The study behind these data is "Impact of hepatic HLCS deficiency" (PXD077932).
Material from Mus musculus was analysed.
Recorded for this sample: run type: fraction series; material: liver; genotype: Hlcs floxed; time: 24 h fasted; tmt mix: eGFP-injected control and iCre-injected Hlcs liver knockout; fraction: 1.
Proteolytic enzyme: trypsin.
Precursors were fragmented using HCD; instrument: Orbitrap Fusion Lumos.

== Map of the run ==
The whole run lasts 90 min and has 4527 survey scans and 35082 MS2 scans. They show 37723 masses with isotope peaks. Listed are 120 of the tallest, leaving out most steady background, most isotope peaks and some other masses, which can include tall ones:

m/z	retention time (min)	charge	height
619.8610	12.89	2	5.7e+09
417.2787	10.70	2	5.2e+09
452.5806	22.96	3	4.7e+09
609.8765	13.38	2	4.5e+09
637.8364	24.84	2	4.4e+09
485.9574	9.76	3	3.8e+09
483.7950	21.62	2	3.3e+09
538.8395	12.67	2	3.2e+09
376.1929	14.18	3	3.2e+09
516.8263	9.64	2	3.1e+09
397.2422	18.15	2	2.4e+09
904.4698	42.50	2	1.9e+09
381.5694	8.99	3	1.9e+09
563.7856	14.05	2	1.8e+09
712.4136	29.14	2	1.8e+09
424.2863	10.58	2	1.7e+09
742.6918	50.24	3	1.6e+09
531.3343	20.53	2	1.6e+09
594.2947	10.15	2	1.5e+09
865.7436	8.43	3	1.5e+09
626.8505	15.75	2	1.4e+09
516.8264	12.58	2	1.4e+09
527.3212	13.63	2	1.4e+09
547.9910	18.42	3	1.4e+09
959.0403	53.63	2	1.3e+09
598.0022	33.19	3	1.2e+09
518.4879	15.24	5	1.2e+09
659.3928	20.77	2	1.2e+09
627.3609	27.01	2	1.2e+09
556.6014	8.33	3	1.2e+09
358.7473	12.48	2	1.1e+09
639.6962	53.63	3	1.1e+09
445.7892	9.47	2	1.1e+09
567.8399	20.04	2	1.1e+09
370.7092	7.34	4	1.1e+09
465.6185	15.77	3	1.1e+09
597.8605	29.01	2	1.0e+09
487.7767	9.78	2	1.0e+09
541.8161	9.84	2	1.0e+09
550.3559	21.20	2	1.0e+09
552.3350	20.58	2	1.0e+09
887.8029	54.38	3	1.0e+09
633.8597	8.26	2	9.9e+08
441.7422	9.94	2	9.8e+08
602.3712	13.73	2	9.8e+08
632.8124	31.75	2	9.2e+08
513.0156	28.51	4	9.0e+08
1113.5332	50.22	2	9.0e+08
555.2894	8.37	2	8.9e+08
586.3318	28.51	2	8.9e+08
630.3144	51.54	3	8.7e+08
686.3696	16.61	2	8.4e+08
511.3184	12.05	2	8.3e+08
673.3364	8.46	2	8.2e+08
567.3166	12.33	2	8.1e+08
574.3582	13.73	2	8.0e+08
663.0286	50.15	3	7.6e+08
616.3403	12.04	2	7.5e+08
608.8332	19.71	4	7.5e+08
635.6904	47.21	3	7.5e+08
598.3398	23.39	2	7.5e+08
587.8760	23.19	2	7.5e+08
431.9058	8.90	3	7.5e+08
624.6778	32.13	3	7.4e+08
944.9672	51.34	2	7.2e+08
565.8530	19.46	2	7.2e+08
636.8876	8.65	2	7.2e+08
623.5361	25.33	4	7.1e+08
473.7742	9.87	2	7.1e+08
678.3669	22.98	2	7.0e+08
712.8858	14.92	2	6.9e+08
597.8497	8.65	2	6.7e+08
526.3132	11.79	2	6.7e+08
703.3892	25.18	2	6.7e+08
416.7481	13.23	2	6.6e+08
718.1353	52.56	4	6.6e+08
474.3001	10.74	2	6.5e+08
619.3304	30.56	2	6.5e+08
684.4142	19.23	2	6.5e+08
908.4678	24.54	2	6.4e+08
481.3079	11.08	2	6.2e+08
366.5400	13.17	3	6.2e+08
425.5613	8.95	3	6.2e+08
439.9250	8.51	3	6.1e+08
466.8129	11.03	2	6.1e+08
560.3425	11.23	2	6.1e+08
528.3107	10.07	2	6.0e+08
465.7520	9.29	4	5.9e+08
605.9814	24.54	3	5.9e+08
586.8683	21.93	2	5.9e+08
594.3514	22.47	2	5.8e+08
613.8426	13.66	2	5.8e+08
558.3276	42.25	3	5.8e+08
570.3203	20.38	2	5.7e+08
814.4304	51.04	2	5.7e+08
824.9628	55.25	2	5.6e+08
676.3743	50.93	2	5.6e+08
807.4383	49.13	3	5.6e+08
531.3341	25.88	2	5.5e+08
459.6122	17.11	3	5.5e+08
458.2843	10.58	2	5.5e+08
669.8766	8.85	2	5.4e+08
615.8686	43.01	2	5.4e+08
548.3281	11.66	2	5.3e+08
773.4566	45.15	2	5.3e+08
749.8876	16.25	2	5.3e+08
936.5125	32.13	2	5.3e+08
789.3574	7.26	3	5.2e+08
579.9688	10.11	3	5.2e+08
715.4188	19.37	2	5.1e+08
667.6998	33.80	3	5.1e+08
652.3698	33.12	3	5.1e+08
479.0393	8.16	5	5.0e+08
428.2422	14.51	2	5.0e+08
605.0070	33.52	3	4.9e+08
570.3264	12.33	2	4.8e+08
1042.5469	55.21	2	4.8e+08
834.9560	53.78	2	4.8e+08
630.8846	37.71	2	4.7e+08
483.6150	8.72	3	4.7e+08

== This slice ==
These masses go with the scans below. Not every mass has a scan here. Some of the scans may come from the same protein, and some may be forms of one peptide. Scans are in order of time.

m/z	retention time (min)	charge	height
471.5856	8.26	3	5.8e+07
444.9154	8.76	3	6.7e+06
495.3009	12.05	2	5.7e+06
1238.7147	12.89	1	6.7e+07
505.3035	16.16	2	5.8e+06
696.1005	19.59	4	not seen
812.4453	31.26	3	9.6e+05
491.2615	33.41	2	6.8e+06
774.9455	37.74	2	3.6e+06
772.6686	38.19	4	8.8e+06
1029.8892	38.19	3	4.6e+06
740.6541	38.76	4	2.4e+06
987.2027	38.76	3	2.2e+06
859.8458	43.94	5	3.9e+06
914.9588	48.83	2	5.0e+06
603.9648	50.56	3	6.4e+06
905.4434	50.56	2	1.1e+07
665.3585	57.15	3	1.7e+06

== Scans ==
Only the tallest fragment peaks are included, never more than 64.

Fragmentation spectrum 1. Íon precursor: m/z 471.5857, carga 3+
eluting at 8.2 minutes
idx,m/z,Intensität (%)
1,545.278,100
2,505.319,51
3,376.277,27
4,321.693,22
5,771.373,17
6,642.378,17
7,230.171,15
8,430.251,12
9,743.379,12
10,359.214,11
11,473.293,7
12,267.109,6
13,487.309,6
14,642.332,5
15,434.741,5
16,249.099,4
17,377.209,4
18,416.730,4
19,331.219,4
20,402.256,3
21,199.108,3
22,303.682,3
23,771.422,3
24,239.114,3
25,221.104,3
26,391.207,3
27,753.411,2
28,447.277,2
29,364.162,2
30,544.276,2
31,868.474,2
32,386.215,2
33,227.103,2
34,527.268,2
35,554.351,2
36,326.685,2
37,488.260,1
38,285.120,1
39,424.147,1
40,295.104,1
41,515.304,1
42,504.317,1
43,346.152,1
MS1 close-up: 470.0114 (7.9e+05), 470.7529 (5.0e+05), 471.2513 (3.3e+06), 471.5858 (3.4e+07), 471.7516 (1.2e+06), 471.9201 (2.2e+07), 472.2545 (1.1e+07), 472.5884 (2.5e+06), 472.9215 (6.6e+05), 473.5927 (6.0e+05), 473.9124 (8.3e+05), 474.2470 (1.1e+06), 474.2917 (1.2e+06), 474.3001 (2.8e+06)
Call: [+229.1629]-EADPEHEK[+229.1629]
P(correct): 99%
Annotated peaks: internal-PE-CO 199.108; internal-PE 227.103; whole tag 230.171; internal-EH-CO 239.114; internal-EH-H2O 249.099; internal-EH 267.109; y3 2+ 321.693; a1 331.219; internal-PEH-H2O 346.152; b1 359.214; internal-PEH 364.162; y1 376.277; y4-H2O 2+ 377.209; y4 2+ 386.215; a2 402.256; b2 430.251; y5 2+ 434.741; y2-H2O 487.309; y2 505.319; b3-H2O 527.268; b3 545.278; b4 642.332; y3 642.378; a5 743.379; y4-H2O 753.411; b5 771.373; y4 771.422; y5 868.474

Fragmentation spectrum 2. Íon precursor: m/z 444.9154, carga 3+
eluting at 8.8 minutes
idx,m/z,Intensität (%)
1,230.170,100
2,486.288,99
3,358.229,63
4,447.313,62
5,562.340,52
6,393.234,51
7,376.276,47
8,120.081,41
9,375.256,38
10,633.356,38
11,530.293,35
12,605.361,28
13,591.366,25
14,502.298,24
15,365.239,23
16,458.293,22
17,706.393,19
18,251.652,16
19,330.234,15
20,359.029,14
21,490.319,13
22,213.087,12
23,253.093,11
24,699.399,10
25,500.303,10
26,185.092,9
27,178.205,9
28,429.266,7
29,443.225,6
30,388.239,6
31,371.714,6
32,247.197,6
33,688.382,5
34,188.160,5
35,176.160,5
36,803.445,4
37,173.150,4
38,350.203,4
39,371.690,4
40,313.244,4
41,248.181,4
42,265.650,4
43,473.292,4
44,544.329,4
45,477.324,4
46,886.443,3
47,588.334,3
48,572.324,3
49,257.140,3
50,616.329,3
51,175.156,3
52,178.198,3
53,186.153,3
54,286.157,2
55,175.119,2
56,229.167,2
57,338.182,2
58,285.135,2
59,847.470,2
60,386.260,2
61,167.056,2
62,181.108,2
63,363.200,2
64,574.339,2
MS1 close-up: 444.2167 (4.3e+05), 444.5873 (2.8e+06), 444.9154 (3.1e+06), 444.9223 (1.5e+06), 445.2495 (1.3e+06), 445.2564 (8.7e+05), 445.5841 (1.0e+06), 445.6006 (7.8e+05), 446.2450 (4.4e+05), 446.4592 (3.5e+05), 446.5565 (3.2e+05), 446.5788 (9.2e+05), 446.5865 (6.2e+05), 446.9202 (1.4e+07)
Call: [+229.1629]-YHPDTNK[+229.1629]
P(correct): 99%
Annotated peaks: whole tag 230.170; b2 2+ 265.650; a1 365.239; b4 2+ 371.690; y1 376.276; b1 393.234; y2-NH3 473.292; y2 490.319; a2 502.298; b2 530.293; y3-NH3 574.339; y3 591.366; y4-H2O 688.382; y4 706.393; y5 803.445

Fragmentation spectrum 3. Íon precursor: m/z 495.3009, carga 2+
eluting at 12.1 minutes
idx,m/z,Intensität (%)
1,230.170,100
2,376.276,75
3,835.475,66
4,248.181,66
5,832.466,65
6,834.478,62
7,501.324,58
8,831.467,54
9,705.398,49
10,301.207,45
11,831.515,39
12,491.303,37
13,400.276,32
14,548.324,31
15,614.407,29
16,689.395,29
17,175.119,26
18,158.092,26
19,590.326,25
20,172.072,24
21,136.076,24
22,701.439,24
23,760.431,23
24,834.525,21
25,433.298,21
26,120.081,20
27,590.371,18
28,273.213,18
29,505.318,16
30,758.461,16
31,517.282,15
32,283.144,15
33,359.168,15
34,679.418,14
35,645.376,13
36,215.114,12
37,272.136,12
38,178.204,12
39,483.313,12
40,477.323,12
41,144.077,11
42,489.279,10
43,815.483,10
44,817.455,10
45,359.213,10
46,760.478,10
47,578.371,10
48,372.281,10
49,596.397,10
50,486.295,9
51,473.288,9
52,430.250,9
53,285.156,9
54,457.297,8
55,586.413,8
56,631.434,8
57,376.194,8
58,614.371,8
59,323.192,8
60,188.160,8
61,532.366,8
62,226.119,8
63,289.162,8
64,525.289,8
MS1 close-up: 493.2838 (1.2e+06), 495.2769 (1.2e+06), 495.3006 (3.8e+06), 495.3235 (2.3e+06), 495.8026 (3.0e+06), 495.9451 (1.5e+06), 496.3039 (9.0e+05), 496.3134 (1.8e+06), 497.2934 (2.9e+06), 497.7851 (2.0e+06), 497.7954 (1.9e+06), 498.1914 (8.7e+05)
Call: [+229.1629]-AVTLSGGR
P(correct): 99%
Annotated peaks: y1-NH3 158.092; y1 175.119; y2-NH3 215.114; whole tag 230.170; y3-NH3 272.136; a1 273.213; y3 289.162; b1 301.207; y4-NH3 359.168; a2 372.281; y4 376.194; b2 400.276; b3-H2O 483.313; parent-H2O 2+ 486.295; y5 489.279; b3 501.324; a4 586.413; y6 590.326; b4-H2O 596.397; b4 614.407; y7 689.395; b5 701.439; b6 758.461; b7 815.483

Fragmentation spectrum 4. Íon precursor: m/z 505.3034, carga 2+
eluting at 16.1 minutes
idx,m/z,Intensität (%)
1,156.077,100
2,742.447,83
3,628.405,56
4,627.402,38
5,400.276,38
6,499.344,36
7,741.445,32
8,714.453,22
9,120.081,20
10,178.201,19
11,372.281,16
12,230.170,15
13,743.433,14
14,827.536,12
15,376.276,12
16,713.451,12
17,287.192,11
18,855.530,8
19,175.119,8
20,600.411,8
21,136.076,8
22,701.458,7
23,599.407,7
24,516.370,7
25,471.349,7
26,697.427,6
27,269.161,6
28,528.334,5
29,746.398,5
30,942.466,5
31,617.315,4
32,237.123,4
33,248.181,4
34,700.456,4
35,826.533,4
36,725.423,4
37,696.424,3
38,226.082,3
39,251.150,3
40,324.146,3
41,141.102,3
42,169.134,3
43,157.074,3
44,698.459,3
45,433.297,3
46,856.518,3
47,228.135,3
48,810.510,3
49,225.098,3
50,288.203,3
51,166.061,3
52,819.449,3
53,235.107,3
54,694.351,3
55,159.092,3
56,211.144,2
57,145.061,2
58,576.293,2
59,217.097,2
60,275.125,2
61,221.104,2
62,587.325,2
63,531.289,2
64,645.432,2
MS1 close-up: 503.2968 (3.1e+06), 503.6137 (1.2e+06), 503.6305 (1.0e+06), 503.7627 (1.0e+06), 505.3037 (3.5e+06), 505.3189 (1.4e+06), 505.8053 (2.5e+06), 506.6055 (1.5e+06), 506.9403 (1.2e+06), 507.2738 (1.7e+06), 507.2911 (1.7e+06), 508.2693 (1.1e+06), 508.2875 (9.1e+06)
Call: [+229.1629]-GIVQNLH
P(correct): 95%
Annotated peaks: y1 156.077; whole tag 230.170; y2-H2O 251.150; y2 269.161; b1 287.192; a2 372.281; b2 400.276; a3 471.349; b3 499.344; a4 599.407; b4 627.402; a5 713.451; b5 741.445

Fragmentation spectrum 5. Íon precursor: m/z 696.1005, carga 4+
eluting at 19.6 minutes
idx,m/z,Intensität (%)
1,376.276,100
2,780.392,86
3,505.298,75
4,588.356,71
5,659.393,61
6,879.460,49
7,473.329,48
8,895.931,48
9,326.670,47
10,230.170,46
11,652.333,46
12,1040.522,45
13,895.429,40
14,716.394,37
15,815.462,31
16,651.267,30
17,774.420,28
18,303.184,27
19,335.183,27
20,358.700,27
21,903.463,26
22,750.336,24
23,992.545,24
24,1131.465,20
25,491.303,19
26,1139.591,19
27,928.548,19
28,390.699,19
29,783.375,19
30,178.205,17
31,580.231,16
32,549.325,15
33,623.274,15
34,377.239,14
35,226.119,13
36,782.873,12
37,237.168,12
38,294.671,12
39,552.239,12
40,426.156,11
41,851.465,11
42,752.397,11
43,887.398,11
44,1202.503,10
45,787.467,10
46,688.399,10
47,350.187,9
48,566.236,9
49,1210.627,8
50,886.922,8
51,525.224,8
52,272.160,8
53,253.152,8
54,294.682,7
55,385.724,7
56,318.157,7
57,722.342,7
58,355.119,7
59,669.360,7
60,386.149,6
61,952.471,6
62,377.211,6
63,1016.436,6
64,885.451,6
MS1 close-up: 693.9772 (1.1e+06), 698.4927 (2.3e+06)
Call: [+229.1629]-FQM[+15.9949]QVLPQC[+57.0215]GHAVHEDAPDK[+229.1629]
P(correct): 99%
Annotated peaks: internal-PQ 226.119; whole tag 230.170; y3 2+ 294.682; internal-C[+57.0215]GH 355.119; y1 376.276; b1 377.239; internal-PQC[+57.0215] 386.149; internal-C[+57.0215]GHA 426.156; y2 491.303; b2 505.298; internal-PQC[+57.0215]GH 580.231; y3 588.356; internal-PQC[+57.0215]GHA 651.267; b3 652.333; y4 659.393; b4-CH4SO 716.394; a4 752.397; y5 774.420; b4 780.392; y12 2+ 782.873; y12 2+ iso1 783.375; b5-CH4SO 815.462; a5 851.465; b5 879.460; y6-H2O 885.451; y14-NH3 2+ 886.922; y14 2+ 895.429; y14 2+ iso1 895.931; y6 903.463; b6-CH4SO 928.548; b6 992.545; y7 1040.522; y8 1139.591; y9 1210.627

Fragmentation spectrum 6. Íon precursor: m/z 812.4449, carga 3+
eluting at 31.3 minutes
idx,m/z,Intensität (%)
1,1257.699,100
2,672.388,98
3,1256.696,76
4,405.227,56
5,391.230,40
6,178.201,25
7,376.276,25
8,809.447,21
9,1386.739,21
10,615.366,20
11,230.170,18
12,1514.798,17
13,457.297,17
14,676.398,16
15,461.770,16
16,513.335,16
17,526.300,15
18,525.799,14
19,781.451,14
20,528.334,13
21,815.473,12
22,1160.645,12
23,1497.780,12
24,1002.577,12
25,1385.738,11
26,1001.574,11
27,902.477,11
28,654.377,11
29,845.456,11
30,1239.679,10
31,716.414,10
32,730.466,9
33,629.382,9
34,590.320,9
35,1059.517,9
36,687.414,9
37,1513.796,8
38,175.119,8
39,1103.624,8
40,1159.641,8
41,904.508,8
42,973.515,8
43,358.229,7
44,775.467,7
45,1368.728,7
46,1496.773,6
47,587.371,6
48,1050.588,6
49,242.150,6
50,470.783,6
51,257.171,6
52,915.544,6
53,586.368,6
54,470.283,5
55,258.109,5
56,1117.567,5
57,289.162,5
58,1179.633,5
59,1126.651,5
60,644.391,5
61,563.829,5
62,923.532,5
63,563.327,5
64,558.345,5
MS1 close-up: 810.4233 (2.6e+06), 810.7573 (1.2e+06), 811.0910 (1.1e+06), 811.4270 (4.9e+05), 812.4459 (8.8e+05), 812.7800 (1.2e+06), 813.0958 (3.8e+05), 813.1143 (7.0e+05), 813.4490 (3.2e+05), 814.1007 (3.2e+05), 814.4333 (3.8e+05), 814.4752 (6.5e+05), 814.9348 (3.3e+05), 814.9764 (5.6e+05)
Call: [+229.1629]-GAVASGHLQEPGTSVQTALLNR
P(correct): 99%
Annotated peaks: y1 175.119; whole tag 230.170; internal-LQ 242.150; internal-QE 258.109; y2 289.162; b2 358.229; b7 2+ 405.227; b3 457.297; b8 2+ 461.770; b9 2+ 525.799; b9 2+ iso1 526.300; b4 528.334; y5 586.368; a5 587.371; b10 2+ 590.320; b5 615.366; a6 644.391; b6-H2O 654.377; b6 672.388; y6 687.414; a7 781.451; b7 809.447; y7 815.473; y17-NH3 2+ 902.477; y9 1001.574; y9 iso1 1002.577; b9 1050.588; y11 1159.641; b10 1179.633; y12-NH3 1239.679; y12 1256.696; y12 iso1 1257.699; y13 1385.738; y14-NH3 1496.773; y14 1513.796

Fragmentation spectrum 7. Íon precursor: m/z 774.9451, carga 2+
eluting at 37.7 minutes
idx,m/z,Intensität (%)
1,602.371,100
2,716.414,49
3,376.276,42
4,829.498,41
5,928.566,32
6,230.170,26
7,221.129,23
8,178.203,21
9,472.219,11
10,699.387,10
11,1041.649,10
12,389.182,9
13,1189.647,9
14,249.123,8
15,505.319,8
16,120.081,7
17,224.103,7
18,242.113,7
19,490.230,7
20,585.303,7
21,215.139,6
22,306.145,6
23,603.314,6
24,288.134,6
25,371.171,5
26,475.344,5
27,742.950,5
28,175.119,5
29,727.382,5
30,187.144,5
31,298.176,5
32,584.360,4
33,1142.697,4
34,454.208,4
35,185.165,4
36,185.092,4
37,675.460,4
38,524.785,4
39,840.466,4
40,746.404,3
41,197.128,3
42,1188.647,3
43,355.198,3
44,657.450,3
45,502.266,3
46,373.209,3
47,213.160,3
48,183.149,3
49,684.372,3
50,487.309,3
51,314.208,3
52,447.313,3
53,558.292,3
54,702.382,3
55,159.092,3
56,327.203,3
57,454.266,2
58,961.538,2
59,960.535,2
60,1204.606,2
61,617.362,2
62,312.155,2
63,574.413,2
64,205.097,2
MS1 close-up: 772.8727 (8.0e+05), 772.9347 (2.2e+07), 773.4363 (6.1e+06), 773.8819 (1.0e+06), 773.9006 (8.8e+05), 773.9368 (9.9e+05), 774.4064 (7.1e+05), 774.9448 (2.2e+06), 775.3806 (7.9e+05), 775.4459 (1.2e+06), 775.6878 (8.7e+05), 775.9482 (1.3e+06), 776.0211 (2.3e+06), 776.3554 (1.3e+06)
Call: TFGTTIVINPEK[+229.1629]
P(correct): 99%
Annotated peaks: imm(F) 120.081; internal-IV-CO 185.165; internal-TI-CO 187.144; internal-TI-H2O 197.128; internal-FG 205.097; internal-IV 213.160; internal-TI 215.139; a2 221.129; whole tag 230.170; b2 249.123; b3-H2O 288.134; b3 306.145; internal-TIV 314.208; internal-VIN 327.203; internal-GTTI 373.209; y1 376.276; b4-H2O 389.182; y2-H2O 487.309; b5-H2O 490.230; y2 505.319; y3-H2O 584.360; y3 602.371; b6-H2O 603.314; y4-NH3 699.387; b7-H2O 702.382; y4 716.414; y5 829.498; y6 928.566; y7 1041.649; y8 1142.697

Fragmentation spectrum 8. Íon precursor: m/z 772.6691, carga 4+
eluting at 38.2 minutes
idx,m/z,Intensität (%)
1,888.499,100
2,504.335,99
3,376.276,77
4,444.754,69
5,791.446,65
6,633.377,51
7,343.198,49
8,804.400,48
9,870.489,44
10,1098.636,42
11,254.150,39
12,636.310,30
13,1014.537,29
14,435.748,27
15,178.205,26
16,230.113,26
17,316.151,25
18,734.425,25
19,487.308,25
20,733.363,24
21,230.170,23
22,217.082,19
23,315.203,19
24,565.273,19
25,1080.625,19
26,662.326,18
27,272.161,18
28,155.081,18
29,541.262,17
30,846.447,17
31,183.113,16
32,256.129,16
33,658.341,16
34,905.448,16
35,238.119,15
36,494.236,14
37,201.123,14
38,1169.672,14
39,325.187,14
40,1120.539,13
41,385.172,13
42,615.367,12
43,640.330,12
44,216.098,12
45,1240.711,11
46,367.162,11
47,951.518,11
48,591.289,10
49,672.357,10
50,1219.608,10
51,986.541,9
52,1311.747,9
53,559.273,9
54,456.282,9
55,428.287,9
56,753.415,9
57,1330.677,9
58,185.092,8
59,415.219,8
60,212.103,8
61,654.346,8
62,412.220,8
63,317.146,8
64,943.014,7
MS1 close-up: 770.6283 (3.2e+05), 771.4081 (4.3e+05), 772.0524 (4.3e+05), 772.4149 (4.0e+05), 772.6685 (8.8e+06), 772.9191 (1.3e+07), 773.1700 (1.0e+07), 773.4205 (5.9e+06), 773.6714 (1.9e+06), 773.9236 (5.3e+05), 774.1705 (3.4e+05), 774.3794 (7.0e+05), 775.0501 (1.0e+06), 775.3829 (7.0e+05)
Call: LSAAISEVVSQTPAPSTHAAAPLPGTEQK[+229.1629]
P(correct): 99%
Annotated peaks: internal-PG 155.081; b2-H2O 183.113; internal-PS 185.092; b2 201.123; internal-QT-H2O 212.103; internal-SQ 216.098; internal-SE 217.082; internal-QT 230.113; whole tag 230.170; internal-APS-H2O 238.119; b3-H2O 254.150; internal-APS 256.129; b3 272.161; a4 315.203; internal-SEV 316.151; internal-SQT 317.146; b4-H2O 325.187; b4 343.198; y1 376.276; internal-PGTE 385.172; internal-SEVV 415.219; a5 428.287; y6-H2O 2+ 435.748; y6 2+ 444.754; b5 456.282; y2-NH3 487.308; internal-PSTHA 494.236; y2 504.335; internal-PSTHAA 565.273; internal-PAPSTH 591.289; y3-H2O 615.367; y3 633.377; b7-H2O 654.346; b7 672.357; y4 734.425; b8-H2O 753.415; y5 791.446; b9 870.489; y6 888.499; y17-NH3 2+ 943.014; y17 2+ 951.518; y8-H2O 1080.625; y8 1098.636; y9 1169.672; y10 1240.711; y11 1311.747

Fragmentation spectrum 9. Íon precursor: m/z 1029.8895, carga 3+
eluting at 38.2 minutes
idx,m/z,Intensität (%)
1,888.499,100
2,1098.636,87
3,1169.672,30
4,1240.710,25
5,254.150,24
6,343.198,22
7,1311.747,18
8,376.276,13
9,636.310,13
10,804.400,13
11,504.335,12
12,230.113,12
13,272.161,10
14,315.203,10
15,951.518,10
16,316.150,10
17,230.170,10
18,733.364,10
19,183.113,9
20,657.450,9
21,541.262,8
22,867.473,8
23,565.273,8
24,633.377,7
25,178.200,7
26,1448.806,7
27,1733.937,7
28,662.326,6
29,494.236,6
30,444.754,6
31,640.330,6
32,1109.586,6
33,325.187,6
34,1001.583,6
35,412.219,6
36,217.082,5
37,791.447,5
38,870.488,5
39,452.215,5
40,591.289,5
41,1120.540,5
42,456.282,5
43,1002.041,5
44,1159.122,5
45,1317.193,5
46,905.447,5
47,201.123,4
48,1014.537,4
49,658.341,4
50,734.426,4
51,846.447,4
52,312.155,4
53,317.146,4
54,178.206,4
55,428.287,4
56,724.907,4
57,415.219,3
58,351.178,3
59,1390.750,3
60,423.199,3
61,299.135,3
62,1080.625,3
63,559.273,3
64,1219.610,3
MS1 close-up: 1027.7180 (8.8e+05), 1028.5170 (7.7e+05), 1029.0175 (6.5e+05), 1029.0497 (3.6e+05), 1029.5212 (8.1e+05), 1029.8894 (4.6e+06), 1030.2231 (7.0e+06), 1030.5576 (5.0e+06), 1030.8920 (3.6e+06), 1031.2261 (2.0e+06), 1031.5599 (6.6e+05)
Same neutral mass as scan 8, in a different charge state and at about the same time. The peaks in common include that scan's y5, y6, y6 2+, y8, y9, y10, y11 and y17 2+.
Call: LSAAISEVVSQTPAPSTHAAAPLPGTEQK[+229.1629]
P(correct): 99%
Annotated peaks: b2-H2O 183.113; b2 201.123; internal-SE 217.082; internal-QT 230.113; whole tag 230.170; b3-H2O 254.150; b3 272.161; internal-SQT-H2O 299.135; a4 315.203; internal-SEV 316.150; internal-SQT 317.146; b4-H2O 325.187; b4 343.198; internal-HAAA 351.178; y1 376.276; internal-SEVV 415.219; internal-PSTH 423.199; a5 428.287; y6 2+ 444.754; b5 456.282; internal-PSTHA 494.236; y2 504.335; internal-PSTHAA 565.273; internal-PAPSTH 591.289; y3 633.377; y12 2+ 724.907; y4 734.426; y5 791.447; y15 2+ 867.473; b9 870.488; y6 888.499; y17 2+ 951.518; y7 1001.583; y18 2+ 1002.041; y8-H2O 1080.625; y8 1098.636; y20 2+ 1109.586; y21 2+ 1159.122; y9 1169.672; y10 1240.710; y11 1311.747; y12 1448.806; y15 1733.937

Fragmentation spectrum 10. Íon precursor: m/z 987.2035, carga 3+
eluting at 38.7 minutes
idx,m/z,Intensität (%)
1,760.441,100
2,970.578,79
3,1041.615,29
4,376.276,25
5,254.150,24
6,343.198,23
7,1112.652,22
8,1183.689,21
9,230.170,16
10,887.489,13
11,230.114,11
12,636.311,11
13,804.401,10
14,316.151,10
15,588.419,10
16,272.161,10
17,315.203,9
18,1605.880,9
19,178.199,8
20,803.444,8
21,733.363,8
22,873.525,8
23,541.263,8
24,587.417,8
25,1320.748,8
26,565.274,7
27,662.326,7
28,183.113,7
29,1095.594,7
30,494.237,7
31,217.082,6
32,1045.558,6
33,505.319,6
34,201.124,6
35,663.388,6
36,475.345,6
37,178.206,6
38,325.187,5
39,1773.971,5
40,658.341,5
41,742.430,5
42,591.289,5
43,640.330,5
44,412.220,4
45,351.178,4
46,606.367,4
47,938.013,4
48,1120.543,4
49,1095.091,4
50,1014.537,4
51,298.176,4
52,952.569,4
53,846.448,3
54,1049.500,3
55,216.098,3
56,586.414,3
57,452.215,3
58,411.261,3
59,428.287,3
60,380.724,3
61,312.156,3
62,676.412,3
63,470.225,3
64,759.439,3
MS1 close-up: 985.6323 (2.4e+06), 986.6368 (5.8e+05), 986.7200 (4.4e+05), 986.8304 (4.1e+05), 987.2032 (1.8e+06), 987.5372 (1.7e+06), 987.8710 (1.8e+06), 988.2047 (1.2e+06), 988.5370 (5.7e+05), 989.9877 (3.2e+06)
Call: LSAAISEVVSQTPAPSTHAAAPLPGTEK[+229.1629]
P(correct): 99%
Annotated peaks: b2-H2O 183.113; b2 201.124; internal-SQ 216.098; internal-SE 217.082; internal-QT 230.114; whole tag 230.170; b3-H2O 254.150; b3 272.161; a4 315.203; internal-SEV 316.151; b4-H2O 325.187; b4 343.198; internal-HAAA 351.178; y1 376.276; y5 2+ 380.724; internal-PSTHA 494.237; y2 505.319; internal-PSTHAA 565.274; internal-PAPSTH 591.289; y3 606.367; y4 663.388; y5-H2O 742.430; y5 760.441; y14 2+ 803.444; y6 873.525; y16 2+ 887.489; y17 2+ 938.013; y7-H2O 952.569; y7 970.578; y8 1041.615; y19 2+ 1045.558; y20 2+ 1095.091; y20 2+ iso1 1095.594; y9 1112.652; y10 1183.689; y11 1320.748; y14 1605.880; y16 1773.971

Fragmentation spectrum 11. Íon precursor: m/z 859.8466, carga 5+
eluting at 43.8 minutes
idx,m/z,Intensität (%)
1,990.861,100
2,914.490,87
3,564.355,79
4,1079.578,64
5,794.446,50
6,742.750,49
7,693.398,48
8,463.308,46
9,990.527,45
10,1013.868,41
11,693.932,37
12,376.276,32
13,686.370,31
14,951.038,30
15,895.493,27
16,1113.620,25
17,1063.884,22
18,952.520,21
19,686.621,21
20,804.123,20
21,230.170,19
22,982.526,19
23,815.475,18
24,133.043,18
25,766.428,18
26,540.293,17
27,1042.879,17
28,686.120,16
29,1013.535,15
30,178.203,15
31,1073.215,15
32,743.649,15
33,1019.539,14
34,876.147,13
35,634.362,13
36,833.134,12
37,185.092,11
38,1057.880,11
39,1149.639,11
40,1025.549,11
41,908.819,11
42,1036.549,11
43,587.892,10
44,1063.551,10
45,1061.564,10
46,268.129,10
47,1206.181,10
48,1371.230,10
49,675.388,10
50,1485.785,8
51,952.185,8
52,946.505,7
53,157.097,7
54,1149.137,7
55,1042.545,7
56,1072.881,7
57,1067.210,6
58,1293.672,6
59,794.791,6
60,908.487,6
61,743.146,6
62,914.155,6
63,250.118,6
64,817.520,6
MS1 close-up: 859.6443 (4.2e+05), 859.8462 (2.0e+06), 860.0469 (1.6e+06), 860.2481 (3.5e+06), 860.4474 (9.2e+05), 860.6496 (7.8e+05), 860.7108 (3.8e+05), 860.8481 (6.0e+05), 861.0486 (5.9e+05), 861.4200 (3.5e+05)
Call: [+229.1629]-K[+229.1629]TEK[+229.1629]PDQDRDPIDALSEDLDSC[+57.0215]PSTTETSK[+229.1629]
P(correct): 99%
Annotated peaks: imm(C(cam)) 133.043; internal-PS-CO 157.097; internal-PS 185.092; whole tag 230.170; y1 376.276; y2 463.308; y8 2+ 540.293; y3 564.355; b4 2+ 587.892; b10 3+ 634.362; y4-H2O 675.388; y4 693.398; b6 2+ 693.932; b13 3+ 742.750; b14 3+ 766.428; y5 794.446; b15 3+ 804.123; b8 2+ 815.475; b3 817.520; b16 3+ 833.134; b17 3+ 876.147; y6 895.493; b18 3+ 914.490; b10 2+ 951.038; b19 3+ 952.185; b19 3+ iso1 952.520; y7 982.526; b20 3+ 990.527; b20 3+ iso1 990.861; b21 3+ 1019.539; y8-H2O 1061.564; b22 3+ 1072.881; b22 3+ iso1 1073.215; y8 1079.578; b13 2+ 1113.620; b14 2+ 1149.137; b14 2+ iso1 1149.639; b18 2+ 1371.230

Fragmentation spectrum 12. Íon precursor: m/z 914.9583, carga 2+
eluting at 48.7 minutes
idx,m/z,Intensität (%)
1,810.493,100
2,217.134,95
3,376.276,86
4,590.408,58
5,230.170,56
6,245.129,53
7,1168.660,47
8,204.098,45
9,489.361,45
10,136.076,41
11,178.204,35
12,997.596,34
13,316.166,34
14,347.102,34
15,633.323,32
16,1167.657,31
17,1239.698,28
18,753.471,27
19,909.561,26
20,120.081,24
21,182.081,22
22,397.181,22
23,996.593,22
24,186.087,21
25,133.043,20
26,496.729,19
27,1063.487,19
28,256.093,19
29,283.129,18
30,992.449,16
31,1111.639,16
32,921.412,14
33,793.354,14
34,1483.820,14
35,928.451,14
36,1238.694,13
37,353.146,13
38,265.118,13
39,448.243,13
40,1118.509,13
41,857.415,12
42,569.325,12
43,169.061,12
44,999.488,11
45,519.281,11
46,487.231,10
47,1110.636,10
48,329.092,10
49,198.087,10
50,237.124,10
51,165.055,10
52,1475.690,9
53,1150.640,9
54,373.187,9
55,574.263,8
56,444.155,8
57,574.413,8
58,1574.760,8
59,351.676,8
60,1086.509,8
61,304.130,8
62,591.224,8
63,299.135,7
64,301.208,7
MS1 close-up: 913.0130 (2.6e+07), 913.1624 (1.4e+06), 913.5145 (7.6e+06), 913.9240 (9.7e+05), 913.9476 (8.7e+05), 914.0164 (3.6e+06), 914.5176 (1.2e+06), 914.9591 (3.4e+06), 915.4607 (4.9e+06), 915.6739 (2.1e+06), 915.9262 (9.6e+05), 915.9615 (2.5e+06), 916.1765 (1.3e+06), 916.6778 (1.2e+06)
Call: [+42.0106]-SGC[+57.0215]PFAGNSVGYTLK[+229.1629]
P(correct): 99%
Annotated peaks: imm(F) 120.081; imm(C(cam)) 133.043; imm(Y) 136.076; b2-H2O 169.061; whole tag 230.170; internal-PFA 316.166; b3-H2O 329.092; b3 347.102; internal-PFAG 373.187; y1 376.276; b4 444.155; internal-PFAGN 487.231; y2 489.361; internal-PFAGNS 574.263; y3 590.408; b5 591.224; y4 753.471; y5 810.493; y6 909.561; y7 996.593; y8 1110.636; y9-NH3 1150.640; y9 1167.657; y10 1238.694
Further peaks fit a co-eluting peptide: [+229.1629]-AM[+15.9949]ANC[+57.0215]QAAQGQYVHTGSSGAAATQSLFTASYTY (4+), giving y1 182.081; y2 283.129; b2 448.243; b3 519.281; b4 633.323; b5 793.354; b6 921.412; b7 992.449; b8 1063.487

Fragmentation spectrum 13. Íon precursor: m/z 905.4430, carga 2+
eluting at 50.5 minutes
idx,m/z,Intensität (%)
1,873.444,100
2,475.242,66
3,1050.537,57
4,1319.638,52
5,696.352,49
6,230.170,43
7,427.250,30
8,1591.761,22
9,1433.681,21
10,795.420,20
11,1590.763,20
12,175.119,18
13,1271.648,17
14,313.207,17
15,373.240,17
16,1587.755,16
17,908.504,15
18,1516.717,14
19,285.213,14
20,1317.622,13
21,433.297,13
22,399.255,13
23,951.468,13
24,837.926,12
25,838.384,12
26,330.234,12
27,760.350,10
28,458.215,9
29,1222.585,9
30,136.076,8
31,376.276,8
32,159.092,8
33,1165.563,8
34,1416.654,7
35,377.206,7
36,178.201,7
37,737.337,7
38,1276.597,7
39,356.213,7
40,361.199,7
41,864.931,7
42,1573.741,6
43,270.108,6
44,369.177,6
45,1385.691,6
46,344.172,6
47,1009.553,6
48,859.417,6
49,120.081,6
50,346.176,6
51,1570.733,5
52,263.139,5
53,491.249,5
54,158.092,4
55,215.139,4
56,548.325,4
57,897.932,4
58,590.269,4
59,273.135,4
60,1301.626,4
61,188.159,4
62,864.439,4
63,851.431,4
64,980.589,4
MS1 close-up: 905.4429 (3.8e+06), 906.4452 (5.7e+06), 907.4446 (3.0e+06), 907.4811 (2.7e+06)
Call: [+229.1629]-M[+15.9949]NPGDVITFDNWR
P(correct): 99%
Annotated peaks: imm(F) 120.081; y1-NH3 158.092; imm(W) 159.092; y1 175.119; whole tag 230.170; internal-PGD 270.108; y2-NH3 344.172; y2 361.199; internal-PGDV 369.177; b1 377.206; b2-CH4SO 427.250; y3-NH3 458.215; y3 475.242; b2 491.249; y4 590.269; b5-CH4SO 696.352; y5 737.337; b5 760.350; b6-CH4SO 795.420; y6 838.384; b6 859.417; parent-CH4SO 2+ 873.444; b7-CH4SO 908.504; y7 951.468; b8-CH4SO 1009.553; y8 1050.537; y9 1165.563; y10 1222.585; b10-CH4SO 1271.648; y11-H2O 1301.626; y11 1319.638; b11-CH4SO 1385.691; y12-NH3 1416.654; y12 1433.681

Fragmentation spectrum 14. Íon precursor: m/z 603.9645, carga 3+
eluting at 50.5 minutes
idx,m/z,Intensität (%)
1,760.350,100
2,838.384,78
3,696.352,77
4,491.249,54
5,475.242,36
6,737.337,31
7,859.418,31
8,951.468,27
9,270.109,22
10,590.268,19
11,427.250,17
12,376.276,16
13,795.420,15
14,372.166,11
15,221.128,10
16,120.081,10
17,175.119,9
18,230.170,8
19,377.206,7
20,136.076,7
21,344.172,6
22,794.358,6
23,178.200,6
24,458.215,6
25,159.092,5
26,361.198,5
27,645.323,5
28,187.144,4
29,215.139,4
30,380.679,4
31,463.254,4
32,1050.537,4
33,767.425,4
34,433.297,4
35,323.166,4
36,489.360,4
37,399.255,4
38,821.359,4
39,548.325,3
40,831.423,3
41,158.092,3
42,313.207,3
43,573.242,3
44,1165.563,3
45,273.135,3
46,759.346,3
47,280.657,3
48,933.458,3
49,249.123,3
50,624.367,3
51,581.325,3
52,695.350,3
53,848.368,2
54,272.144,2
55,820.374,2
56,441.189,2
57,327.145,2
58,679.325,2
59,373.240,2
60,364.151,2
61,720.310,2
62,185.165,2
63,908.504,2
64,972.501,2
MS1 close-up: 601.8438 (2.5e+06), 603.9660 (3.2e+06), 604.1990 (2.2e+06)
The same neutral mass as scan 13, at another charge and at about the same time. Shared peaks include that scan's y2, y3, y4, y5, y6, y7, y8 and y9.
Call: [+229.1629]-M[+15.9949]NPGDVITFDNWR
P(correct): 99%
Annotated peaks: imm(F) 120.081; y1-NH3 158.092; imm(W) 159.092; y1 175.119; internal-IT-CO 187.144; internal-IT 215.139; internal-TF-CO 221.128; whole tag 230.170; internal-TF 249.123; internal-PGD 270.109; y2-NH3 344.172; y2 361.198; internal-TFD 364.151; b1 377.206; b2-CH4SO 427.250; y3-NH3 458.215; a2 463.254; y3 475.242; b2 491.249; y4-NH3 573.242; b4-CH4SO 581.325; y4 590.268; b4 645.323; b5-CH4SO 696.352; y5-NH3 720.310; y5 737.337; b5 760.350; b6-CH4SO 795.420; y6-H2O 820.374; y6-NH3 821.359; a6 831.423; y6 838.384; b6 859.418; b7-CH4SO 908.504; y7-H2O 933.458; y7 951.468; b7 972.501; y8 1050.537; y9 1165.563

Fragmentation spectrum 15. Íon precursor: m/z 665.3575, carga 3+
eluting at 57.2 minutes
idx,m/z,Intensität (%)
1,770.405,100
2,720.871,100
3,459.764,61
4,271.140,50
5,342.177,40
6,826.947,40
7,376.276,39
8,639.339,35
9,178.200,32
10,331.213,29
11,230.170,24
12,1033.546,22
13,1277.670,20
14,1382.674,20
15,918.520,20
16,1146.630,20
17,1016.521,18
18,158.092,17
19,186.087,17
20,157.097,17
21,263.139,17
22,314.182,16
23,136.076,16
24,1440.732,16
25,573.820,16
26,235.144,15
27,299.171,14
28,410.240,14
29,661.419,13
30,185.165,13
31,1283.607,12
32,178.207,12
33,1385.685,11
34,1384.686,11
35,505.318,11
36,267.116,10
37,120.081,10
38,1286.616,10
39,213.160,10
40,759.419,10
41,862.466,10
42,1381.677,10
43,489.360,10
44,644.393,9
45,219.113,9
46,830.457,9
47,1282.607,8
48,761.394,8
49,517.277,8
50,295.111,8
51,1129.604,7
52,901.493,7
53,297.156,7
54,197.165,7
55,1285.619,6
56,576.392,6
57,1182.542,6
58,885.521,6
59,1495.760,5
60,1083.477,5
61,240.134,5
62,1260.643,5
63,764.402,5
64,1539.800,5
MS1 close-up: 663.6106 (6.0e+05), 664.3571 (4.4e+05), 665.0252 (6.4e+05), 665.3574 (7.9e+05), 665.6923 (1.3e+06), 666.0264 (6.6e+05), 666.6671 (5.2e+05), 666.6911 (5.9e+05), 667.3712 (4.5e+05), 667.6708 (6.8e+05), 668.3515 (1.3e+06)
Call: GVNAIVYMIDAADREK[+229.1629]
P(correct): 99%
Annotated peaks: imm(Y) 136.076; b2 157.097; internal-NA-CO 158.092; internal-IV-CO 185.165; internal-NA 186.087; internal-IV 213.160; whole tag 230.170; internal-VY-CO 235.144; internal-VY 263.139; internal-YM-CO 267.116; b3 271.140; internal-YM 295.111; internal-NAI 299.171; a4 314.182; y3 2+ 331.213; b4 342.177; y1 376.276; y6 2+ 459.764; y2 505.318; y7 2+ 517.277; y8 2+ 573.820; y9 2+ 639.339; y3-NH3 644.393; y3 661.419; y10 2+ 720.871; y4-NH3 759.419; y11-H2O 2+ 761.394; y11 2+ 770.405; y12 2+ 826.947; y5-NH3 830.457; y13 2+ 862.466; y6-NH3 901.493; y6 918.520; y7-NH3 1016.521; y7 1033.546; y8-NH3 1129.604; y8 1146.630; y9-NH3 1260.643; y9 1277.670; y10 1440.732; y11 1539.800

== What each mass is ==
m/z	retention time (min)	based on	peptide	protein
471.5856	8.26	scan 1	[+229.1629]-EADPEHEK[+229.1629]	Cast
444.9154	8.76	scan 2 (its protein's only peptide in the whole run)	[+229.1629]-YHPDTNK[+229.1629]	Dnaja3 (rests on one peptide)
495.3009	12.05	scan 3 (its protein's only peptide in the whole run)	[+229.1629]-AVTLSGGR	Ttc36 (rests on one peptide)
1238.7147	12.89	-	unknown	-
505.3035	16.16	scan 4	[+229.1629]-GIVQNLH	Shpk
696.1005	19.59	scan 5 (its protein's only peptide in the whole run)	[+229.1629]-FQM[+15.9949]QVLPQC[+57.0215]GHAVHEDAPDK[+229.1629]	Ppme1 (rests on one peptide)
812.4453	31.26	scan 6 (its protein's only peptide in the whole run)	[+229.1629]-GAVASGHLQEPGTSVQTALLNR	Aftph (rests on one peptide)
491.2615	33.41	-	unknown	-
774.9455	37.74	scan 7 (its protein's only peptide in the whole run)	TFGTTIVINPEK[+229.1629]	Cul4a (rests on one peptide)
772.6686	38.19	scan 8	LSAAISEVVSQTPAPSTHAAAPLPGTEQK[+229.1629]	Cast
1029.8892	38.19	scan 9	LSAAISEVVSQTPAPSTHAAAPLPGTEQK[+229.1629]	Cast
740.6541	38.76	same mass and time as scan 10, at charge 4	LSAAISEVVSQTPAPSTHAAAPLPGTEK[+229.1629]	a variant or close relative of Cast
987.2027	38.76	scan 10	LSAAISEVVSQTPAPSTHAAAPLPGTEK[+229.1629]	a variant or close relative of Cast
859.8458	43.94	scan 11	[+229.1629]-K[+229.1629]TEK[+229.1629]PDQDRDPIDALSEDLDSC[+57.0215]PSTTETSK[+229.1629]	Cast
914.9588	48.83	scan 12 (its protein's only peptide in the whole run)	[+42.0106]-SGC[+57.0215]PFAGNSVGYTLK[+229.1629]	Tdo2 (rests on one peptide)
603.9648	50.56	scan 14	[+229.1629]-M[+15.9949]NPGDVITFDNWR	Bbox1
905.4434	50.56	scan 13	[+229.1629]-M[+15.9949]NPGDVITFDNWR	Bbox1
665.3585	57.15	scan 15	GVNAIVYMIDAADREK[+229.1629]	Arl8b

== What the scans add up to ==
- Scans 1, 8, 9, 10 and 11: 4 peptides of Calpastatin (Cast, P51125) or of its close relatives.